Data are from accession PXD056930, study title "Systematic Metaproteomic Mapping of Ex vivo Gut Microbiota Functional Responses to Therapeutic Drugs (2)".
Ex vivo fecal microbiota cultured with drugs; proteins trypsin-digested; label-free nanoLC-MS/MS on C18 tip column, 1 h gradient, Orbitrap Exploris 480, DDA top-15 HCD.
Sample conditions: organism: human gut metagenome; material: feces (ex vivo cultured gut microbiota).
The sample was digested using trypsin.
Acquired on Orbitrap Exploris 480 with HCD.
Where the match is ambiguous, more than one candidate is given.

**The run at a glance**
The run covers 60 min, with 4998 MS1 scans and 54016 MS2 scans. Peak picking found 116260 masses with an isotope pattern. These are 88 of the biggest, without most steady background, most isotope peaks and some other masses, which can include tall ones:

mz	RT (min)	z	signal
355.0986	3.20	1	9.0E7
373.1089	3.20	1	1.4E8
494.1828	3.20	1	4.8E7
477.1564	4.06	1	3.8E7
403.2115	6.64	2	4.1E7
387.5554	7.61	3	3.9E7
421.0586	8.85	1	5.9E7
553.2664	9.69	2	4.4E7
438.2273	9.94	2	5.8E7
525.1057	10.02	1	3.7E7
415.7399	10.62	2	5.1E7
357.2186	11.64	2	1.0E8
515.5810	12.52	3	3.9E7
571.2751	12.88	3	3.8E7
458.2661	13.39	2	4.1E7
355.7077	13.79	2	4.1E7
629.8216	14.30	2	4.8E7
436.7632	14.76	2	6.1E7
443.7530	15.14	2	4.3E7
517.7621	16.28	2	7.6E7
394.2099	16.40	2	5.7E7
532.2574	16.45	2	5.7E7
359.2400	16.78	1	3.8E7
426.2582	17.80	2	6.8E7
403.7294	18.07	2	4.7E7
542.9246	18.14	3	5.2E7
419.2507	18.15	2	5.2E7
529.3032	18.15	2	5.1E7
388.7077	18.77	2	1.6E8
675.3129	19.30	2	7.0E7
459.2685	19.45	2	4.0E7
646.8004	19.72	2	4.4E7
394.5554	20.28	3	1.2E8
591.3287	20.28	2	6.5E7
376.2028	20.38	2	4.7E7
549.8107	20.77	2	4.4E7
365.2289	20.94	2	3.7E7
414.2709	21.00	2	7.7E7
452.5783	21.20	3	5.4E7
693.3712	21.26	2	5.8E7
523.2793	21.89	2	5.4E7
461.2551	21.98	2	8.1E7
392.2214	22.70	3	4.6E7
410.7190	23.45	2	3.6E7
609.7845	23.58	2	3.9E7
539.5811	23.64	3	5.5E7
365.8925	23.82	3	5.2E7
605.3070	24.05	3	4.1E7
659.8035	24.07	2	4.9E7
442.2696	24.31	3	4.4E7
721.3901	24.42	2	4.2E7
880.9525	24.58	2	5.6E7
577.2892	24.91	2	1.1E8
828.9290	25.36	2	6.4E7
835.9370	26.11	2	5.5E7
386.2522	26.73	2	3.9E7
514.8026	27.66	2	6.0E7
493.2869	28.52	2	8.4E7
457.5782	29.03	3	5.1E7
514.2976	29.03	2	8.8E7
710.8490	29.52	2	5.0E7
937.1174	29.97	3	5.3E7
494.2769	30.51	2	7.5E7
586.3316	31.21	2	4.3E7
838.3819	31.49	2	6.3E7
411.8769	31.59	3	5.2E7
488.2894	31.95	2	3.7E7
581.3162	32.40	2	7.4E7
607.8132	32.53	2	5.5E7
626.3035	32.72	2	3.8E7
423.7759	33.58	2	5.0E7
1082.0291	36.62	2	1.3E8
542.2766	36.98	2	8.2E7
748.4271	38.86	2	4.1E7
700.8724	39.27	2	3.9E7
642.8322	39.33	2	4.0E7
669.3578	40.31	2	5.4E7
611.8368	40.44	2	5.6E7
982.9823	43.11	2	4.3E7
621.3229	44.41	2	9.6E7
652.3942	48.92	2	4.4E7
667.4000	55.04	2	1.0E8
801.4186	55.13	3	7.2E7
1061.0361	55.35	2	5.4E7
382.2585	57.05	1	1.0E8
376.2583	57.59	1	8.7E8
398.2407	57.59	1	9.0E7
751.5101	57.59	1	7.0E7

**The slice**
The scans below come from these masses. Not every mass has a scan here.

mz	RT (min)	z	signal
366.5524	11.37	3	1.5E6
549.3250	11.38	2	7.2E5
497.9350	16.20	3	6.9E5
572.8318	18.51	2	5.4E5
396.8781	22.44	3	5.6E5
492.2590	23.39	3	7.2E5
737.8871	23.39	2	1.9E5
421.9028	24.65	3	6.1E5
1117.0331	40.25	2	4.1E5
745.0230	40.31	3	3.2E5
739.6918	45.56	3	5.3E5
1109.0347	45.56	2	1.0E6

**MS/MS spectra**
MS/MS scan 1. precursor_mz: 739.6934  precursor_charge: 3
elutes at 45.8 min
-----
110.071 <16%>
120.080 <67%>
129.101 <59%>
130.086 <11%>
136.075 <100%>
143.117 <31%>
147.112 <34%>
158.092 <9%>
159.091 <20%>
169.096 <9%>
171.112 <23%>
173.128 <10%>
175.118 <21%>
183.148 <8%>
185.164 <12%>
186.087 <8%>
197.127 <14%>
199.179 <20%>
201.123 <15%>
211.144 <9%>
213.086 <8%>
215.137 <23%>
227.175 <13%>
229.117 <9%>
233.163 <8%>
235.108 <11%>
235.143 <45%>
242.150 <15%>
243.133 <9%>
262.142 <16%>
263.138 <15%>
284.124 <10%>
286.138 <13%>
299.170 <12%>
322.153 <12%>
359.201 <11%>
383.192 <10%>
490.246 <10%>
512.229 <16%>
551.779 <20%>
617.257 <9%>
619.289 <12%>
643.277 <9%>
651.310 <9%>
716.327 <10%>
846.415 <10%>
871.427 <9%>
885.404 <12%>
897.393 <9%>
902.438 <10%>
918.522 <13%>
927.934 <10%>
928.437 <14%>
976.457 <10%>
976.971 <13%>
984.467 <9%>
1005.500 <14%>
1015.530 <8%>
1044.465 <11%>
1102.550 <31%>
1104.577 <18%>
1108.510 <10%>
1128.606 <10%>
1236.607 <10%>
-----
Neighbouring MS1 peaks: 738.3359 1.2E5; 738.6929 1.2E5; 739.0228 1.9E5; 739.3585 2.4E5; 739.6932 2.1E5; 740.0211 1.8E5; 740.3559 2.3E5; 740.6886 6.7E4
Ranked matches:
1. ELPEGVEMVMPGDNIQMTVK | 90%
Annotated peaks:
147.112 y1 +K
1005.500 y9
1102.550 y10 +P
551.779 y10^2
846.415 y15^2
243.133 b2 +EL
885.404 b8
984.467 b9 +V
129.101 y1-18
130.086 y1-17
215.137 a2

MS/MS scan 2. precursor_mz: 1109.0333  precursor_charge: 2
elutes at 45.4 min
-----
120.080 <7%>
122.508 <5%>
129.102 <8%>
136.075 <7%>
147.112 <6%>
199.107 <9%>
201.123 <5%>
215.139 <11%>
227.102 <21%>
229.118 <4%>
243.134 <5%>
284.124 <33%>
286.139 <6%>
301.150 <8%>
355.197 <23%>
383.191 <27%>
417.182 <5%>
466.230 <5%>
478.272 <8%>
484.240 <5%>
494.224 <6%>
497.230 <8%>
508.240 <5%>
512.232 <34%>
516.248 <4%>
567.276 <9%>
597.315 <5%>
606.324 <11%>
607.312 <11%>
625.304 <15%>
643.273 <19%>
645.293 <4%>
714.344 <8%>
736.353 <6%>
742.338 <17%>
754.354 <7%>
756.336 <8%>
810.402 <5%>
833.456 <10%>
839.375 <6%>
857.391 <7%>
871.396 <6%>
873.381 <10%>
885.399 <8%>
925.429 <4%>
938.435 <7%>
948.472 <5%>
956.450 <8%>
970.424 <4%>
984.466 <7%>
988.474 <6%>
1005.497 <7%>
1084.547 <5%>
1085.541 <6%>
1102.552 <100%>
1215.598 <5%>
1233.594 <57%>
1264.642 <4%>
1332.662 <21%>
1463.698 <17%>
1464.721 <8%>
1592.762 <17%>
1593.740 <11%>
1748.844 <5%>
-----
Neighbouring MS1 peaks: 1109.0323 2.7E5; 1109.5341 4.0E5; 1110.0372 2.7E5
Same neutral mass as scan 1, in a different charge state and at about the same time. The peaks in common include that scan's b2, b8, b9, y1, y9 and y10.
Ranked matches:
1. ELPEGVEMVMPGDNIQMTVK | 99%
Annotated peaks:
147.112 y1 +K
478.272 y4 +MTV
606.324 y5 +Q
833.456 y7 +NI
948.472 y8 +D
1005.497 y9 +G
1102.552 y10 +P
1233.594 y11 +M
1332.662 y12 +V
1463.698 y13 +M
1592.762 y14 +E
1748.844 y16 +GV
243.134 b2 +EL
754.354 b7
885.399 b8 +M
984.466 b9 +V
129.102 y1-18
988.474 y9-17
1084.547 y10-18
1085.541 y10-17
1215.598 y11-18
508.240 b5-18
607.312 b6-18
736.353 b7-18
1593.740 b15-18
215.139 a2
199.107 int. PE-28
201.123 int. TV
227.102 int. PE
229.118 int. VE
284.124 int. PEG
286.139 int. EGV
383.191 int. PEGV
417.182 int. GVEM
497.230 int. PGDNI
512.232 int. PEGVE
643.273 int. PEGVEM

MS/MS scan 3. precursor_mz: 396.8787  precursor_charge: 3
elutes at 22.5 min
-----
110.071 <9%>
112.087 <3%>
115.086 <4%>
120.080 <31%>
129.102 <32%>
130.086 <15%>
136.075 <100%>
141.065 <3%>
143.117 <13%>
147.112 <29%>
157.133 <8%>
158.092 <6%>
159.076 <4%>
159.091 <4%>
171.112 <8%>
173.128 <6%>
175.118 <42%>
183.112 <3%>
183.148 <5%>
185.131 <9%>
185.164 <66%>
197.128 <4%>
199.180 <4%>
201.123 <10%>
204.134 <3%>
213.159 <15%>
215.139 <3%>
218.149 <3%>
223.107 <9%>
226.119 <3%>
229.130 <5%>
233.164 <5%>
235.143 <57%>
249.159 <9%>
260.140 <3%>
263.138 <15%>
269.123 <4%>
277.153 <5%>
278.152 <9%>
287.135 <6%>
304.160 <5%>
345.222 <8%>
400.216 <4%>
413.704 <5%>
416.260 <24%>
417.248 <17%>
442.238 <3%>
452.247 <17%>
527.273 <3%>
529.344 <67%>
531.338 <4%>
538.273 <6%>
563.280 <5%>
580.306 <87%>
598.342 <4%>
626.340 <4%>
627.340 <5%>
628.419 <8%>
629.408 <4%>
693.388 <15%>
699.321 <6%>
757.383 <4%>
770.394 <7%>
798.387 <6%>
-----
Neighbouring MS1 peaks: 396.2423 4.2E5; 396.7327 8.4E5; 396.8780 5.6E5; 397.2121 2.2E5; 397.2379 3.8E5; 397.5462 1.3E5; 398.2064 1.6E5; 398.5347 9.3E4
Ranked matches: none found

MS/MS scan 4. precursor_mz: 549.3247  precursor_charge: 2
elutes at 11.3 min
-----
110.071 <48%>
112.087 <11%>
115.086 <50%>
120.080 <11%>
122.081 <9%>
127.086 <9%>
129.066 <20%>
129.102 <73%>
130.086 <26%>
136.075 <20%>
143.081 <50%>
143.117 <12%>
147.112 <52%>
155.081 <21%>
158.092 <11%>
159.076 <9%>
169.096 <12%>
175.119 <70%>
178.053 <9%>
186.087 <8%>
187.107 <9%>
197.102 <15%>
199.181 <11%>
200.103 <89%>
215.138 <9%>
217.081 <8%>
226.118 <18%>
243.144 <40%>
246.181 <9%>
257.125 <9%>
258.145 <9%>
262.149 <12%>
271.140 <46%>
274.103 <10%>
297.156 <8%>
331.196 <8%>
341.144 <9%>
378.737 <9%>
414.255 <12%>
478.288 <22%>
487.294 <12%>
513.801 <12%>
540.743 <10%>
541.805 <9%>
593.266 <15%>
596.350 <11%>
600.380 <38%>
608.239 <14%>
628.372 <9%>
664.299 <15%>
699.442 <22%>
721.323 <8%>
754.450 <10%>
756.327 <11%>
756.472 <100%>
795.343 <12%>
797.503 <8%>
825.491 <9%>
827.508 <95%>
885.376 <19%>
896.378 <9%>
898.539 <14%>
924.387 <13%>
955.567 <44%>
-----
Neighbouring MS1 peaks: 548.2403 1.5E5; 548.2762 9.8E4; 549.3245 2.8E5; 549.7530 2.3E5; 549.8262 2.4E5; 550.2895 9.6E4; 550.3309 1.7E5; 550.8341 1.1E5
Ranked matches:
1. AAGAAGVIRPSK | 99%
Annotated peaks:
147.112 y1 +K
331.196 y3 +PS
487.294 y4 +R
600.380 y5 +I
699.442 y6 +V
756.472 y7 +G
378.737 y7^2
827.508 y8 +A
414.255 y8^2
898.539 y9 +A
955.567 y10 +G
478.288 y10^2
513.801 y11^2 +A
143.081 b2 +AA
200.103 b3 +G
271.140 b4 +A
129.102 y1-18
130.086 y1-17
115.086 a2
243.144 a4
129.066 int. AG
257.125 int. GAAG
112.087 R-17 immonium
Probable co-eluting peptide: GREYSAMER [z=2] - y1 175.119, b5 593.266, b6 664.299, y6 756.327, b7 795.343, y7 885.376, b8 924.387

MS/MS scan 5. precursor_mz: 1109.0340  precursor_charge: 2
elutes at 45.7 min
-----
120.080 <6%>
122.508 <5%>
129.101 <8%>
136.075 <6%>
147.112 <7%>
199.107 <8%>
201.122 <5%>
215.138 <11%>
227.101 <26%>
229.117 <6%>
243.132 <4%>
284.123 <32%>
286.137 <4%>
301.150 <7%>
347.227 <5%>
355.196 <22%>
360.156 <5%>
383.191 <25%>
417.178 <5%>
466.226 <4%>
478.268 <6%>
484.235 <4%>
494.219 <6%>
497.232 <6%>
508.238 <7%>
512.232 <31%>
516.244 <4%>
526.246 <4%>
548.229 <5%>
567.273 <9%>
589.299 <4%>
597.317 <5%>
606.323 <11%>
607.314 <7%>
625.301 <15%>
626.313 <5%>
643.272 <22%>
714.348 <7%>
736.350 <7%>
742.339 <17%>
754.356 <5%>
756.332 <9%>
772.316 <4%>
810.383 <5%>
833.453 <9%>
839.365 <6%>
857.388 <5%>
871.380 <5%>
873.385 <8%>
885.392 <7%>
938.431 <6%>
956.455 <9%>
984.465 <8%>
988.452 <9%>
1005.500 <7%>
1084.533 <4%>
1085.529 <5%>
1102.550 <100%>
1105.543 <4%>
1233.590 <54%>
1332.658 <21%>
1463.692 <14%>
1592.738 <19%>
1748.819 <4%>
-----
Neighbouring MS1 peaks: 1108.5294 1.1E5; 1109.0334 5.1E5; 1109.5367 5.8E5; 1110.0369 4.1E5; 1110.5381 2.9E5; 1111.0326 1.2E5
The same precursor as scan 2 and at about the same time. The peaks in common include that scan's y7, y9, y10, y11, y12, y13, y14 and y16.
Ranked matches:
1. ELPEGVEMVMPGDNIQMTVK | 99%
Annotated peaks:
147.112 y1 +K
347.227 y3 +TV
478.268 y4 +M
606.323 y5 +Q
833.453 y7 +NI
1005.500 y9 +GD
1102.550 y10 +P
1233.590 y11 +M
1332.658 y12 +V
1463.692 y13 +M
1592.738 y14 +E
1748.819 y16 +GV
243.132 b2 +EL
526.246 b5 +PEG
754.356 b7 +VE
885.392 b8 +M
984.465 b9 +V
129.101 y1-18
589.299 y5-17
1084.533 y10-18
1085.529 y10-17
508.238 b5-18
736.350 b7-18
215.138 a2
199.107 int. PE-28
201.122 int. TV
227.101 int. PE
229.117 int. VE
284.123 int. PEG
286.137 int. EGV
360.156 int. VEM
383.191 int. PEGV
417.178 int. GVEM
497.232 int. PGDNI
512.232 int. PEGVE
643.272 int. PEGVEM

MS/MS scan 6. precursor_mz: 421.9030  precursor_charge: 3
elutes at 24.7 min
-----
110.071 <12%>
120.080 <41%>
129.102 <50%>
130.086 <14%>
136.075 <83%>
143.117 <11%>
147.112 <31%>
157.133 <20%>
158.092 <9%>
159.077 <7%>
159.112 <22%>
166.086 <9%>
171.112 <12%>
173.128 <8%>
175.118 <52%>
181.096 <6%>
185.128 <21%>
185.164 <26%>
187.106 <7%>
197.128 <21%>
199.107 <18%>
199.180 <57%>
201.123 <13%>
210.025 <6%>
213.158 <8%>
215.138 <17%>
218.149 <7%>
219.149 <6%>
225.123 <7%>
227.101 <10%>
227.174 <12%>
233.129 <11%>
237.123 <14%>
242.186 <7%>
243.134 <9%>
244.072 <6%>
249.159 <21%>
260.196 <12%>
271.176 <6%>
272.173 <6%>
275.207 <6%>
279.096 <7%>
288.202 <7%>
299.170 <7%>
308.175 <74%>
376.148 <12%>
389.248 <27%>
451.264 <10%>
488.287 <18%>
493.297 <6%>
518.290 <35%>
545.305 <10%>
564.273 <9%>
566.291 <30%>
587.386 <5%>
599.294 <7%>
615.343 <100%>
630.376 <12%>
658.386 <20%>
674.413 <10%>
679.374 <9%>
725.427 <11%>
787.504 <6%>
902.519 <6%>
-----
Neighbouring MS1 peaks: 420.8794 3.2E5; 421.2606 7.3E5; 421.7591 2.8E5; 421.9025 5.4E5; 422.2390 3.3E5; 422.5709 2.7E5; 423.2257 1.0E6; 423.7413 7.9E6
Ranked matches:
1. TPYDLSAQLKK | 99%
Annotated peaks:
147.112 y1 +K
275.207 y2 +K
587.386 y5 +AQL
674.413 y6 +S
787.504 y7 +L
902.519 y8 +D
199.107 b2 +TP
129.102 y1-18
130.086 y1-17
181.096 b2-18
171.112 a2
136.075 Y immonium

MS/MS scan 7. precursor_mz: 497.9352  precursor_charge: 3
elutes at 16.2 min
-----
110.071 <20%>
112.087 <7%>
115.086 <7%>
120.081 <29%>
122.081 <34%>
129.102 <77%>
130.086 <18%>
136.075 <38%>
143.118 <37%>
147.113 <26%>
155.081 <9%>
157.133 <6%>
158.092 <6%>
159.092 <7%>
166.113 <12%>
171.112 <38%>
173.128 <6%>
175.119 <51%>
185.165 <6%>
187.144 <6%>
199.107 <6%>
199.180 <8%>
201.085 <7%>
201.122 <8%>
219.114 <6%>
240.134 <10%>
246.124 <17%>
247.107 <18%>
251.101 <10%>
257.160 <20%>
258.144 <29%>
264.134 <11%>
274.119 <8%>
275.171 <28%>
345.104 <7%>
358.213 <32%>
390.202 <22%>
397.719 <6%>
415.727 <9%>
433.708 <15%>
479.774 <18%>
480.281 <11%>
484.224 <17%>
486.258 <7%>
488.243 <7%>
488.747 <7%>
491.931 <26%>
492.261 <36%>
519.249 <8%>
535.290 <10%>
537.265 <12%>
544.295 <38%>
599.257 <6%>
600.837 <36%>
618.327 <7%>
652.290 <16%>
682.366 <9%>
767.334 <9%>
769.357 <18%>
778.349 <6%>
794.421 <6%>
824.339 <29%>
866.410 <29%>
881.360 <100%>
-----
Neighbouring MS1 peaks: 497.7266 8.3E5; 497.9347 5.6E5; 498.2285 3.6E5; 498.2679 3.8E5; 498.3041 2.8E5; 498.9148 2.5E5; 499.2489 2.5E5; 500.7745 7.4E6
Ranked matches:
1. QYIEKDAALERR | 99%
Annotated peaks:
175.119 y1 +R
166.113 y2^2 +R
358.213 y6^2
415.727 y7^2 +D
479.774 y8^2 +K
544.295 y9^2 +E
600.837 y10^2 +I
682.366 y11^2 +Y
158.092 y1-17
535.290 y9-18^2
274.119 b2-18
264.134 a2
491.931 precursor-18^3
492.261 precursor-17^3
486.258 int. IEKD
112.087 R-17 immonium
136.075 Y immonium

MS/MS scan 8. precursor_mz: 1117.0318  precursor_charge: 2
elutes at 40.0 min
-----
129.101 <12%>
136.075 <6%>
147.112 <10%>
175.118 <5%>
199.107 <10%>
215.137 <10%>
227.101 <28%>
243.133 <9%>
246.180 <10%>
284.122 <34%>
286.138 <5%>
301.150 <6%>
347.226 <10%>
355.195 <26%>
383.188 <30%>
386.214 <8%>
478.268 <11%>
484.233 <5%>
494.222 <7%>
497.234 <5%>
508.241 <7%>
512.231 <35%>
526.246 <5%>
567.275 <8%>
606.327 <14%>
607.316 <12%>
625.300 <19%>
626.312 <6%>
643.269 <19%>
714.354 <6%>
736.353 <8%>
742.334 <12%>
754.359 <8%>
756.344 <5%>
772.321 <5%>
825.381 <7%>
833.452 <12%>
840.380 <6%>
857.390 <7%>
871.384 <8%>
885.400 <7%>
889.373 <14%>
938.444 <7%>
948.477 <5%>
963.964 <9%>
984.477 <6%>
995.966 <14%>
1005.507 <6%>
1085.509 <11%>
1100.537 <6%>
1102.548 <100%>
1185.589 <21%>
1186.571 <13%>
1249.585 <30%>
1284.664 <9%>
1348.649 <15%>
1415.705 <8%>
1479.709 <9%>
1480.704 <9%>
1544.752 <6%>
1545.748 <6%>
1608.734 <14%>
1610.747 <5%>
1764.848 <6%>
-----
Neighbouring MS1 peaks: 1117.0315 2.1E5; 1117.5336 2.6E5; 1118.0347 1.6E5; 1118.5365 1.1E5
Compared with scan 1, the neutral mass is about 15.99 Da heavier. Recurring here: scan 1's b2, b8, b9, y1, y9 and y10.
Ranked matches:
1. ELPEGVEMVM(ox)PGDNIQMTVK | 99%
Annotated peaks:
147.112 y1 +K
246.180 y2 +V
347.226 y3 +T
478.268 y4 +M
606.327 y5 +Q
833.452 y7 +NI
948.477 y8 +D
1005.507 y9 +G
1102.548 y10 +P
1249.585 y11 +M(ox)
625.300 y11^2
1348.649 y12 +V
1479.709 y13 +M
1608.734 y14 +E
1764.848 y16 +GV
995.966 y18^2 +PE
243.133 b2 +EL
526.246 b5 +PEG
754.359 b7 +VE
885.400 b8 +M
984.477 b9 +V
129.101 y1-18
1085.509 y10-17
1185.589 y11-64
1284.664 y12-64
1415.705 y13-64
938.444 y17-18^2
963.964 y18-64^2
508.241 b5-18
607.316 b6-18
736.353 b7-18
215.137 a2
199.107 int. PE-28
227.101 int. PE
284.122 int. PEG
286.138 int. EGV
383.188 int. PEGV
497.234 int. PGDNI
512.231 int. PEGVE
643.269 int. PEGVEM
1480.704 y13+i

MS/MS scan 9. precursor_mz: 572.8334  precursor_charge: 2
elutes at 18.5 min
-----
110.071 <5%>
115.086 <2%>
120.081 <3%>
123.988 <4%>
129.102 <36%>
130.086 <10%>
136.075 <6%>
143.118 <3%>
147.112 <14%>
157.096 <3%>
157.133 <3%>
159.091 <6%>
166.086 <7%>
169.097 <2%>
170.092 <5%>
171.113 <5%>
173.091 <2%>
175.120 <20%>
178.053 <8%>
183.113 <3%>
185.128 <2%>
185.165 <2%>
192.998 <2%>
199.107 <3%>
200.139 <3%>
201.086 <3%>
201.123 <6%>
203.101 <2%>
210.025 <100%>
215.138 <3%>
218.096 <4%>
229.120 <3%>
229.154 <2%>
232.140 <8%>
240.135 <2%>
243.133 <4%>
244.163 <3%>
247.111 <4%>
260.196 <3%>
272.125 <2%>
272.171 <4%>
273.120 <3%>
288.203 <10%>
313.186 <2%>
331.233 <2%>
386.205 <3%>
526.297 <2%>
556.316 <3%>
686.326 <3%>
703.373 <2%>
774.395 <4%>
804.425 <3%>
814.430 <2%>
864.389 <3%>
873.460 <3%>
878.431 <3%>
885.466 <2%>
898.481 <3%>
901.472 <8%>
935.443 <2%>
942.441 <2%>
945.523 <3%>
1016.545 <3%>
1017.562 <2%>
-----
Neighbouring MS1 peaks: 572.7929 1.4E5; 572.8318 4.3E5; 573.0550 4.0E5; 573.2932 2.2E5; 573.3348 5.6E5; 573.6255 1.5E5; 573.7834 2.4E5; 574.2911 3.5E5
Ranked matches:
1. KATDVAVEAIK | 90%
Annotated peaks:
147.112 y1 +K
260.196 y2 +I
331.233 y3 +A
945.523 y9
200.139 b2 +KA
814.430 b8
885.466 b9 +A
129.102 y1-18
130.086 y1-17
183.113 b2-17

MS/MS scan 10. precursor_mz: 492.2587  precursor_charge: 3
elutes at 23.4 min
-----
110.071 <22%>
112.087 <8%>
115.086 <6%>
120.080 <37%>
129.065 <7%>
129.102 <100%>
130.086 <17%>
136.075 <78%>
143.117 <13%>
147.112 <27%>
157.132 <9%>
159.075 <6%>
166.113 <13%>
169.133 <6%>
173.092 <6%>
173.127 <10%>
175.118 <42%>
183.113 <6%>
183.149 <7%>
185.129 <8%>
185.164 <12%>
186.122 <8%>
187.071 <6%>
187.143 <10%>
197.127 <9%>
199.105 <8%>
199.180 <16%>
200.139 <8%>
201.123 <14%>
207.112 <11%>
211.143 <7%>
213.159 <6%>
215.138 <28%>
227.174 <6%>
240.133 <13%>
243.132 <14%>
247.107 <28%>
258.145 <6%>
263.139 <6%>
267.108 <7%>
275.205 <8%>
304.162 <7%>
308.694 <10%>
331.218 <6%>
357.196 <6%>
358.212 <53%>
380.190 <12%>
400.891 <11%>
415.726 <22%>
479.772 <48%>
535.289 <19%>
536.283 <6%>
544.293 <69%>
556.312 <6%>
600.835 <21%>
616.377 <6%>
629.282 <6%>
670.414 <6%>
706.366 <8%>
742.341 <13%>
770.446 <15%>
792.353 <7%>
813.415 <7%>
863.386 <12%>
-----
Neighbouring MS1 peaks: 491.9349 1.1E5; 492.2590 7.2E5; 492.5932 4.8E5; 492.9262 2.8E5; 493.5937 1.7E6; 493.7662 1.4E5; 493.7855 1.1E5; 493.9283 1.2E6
Against scan 7, the neutral mass is about 17.03 Da lighter. The peaks in common include scan 7's y1, y2^2, y6^2, y7^2, y8^2, y9^2 and y10^2.
Ranked matches:
1. (pyro)-QYIEKDAALERR | 99%
Annotated peaks:
175.118 y1 +R
331.218 y2 +R
166.113 y2^2
358.212 y6^2
415.726 y7^2 +D
479.772 y8^2 +K
544.293 y9^2 +E
600.835 y10^2 +I
400.891 y10^3
556.312 y4-17
813.415 y7-17
535.289 y9-18^2
742.341 b6-18
247.107 a2
157.132 int. AL-28
159.075 int. DA-28
185.129 int. AL
187.071 int. DA
215.138 int. IE-28
240.133 int. EK-18
243.132 int. IE
258.145 int. EK
112.087 R-17 immonium
136.075 Y immonium

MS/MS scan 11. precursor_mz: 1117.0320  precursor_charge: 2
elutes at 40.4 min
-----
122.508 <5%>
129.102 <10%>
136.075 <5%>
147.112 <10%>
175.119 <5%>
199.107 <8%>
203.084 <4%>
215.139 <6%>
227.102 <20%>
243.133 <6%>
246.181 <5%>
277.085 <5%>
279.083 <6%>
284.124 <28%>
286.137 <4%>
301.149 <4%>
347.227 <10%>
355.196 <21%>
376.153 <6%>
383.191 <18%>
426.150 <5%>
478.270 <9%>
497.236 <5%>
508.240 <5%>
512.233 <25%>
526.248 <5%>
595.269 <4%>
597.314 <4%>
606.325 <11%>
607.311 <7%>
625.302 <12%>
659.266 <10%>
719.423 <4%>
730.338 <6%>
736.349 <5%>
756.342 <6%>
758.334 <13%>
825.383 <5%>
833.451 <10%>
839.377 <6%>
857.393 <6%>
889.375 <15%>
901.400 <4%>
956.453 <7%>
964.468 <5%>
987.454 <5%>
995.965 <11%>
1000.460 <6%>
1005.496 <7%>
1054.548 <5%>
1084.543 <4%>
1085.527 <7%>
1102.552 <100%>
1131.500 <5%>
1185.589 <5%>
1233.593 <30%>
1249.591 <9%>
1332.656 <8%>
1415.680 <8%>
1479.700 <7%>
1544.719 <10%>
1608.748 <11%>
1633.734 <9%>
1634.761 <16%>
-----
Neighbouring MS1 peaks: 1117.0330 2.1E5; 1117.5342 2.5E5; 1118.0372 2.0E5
The same precursor as scan 8 and at about the same time. A modification may sit on another residue here, which would move the fragments between the two sites. Shared peaks include scan 8's y4, y5, y7, y9, y10, y13, y14 and y18^2.
Ranked matches:
1. ELPEGVEM(ox)VMPGDNIQMTVK | 99%
Annotated peaks:
147.112 y1 +K
246.181 y2 +V
347.227 y3 +T
478.270 y4 +M
606.325 y5 +Q
833.451 y7 +NI
1005.496 y9 +GD
1102.552 y10 +P
1233.593 y11 +M
1332.656 y12 +V
1479.700 y13 +M(ox)
1608.748 y14 +E
995.965 y18^2
243.133 b2 +EL
526.248 b5 +PEG
901.400 b8 +VEM(ox)
1000.460 b9 +V
1131.500 b10 +M
129.102 y1-18
1084.543 y10-18
1085.527 y10-17
987.454 y18-17^2
508.240 b5-18
607.311 b6-18
736.349 b7-18
215.139 a2
199.107 int. PE-28
227.102 int. PE
277.085 int. EM(ox)
284.124 int. PEG
286.137 int. EGV
376.153 int. VEM(ox)
383.191 int. PEGV
497.236 int. PGDNI
512.233 int. PEGVE
659.266 int. PEGVEM(ox)

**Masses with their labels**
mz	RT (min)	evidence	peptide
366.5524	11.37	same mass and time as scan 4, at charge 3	AAGAAGVIRPSK
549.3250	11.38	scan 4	AAGAAGVIRPSK
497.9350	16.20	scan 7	QYIEKDAALERR
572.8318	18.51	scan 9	KATDVAVEAIK
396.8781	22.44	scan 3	unassigned
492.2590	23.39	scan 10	(pyro)-QYIEKDAALERR
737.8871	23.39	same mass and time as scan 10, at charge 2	(pyro)-QYIEKDAALERR
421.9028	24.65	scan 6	TPYDLSAQLKK
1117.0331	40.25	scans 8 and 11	ELPEGVEM(ox)VMPGDNIQMTVK
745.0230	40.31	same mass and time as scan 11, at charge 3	ELPEGVEM(ox)VMPGDNIQMTVK
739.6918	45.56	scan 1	ELPEGVEMVMPGDNIQMTVK
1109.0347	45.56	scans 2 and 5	ELPEGVEMVMPGDNIQMTVK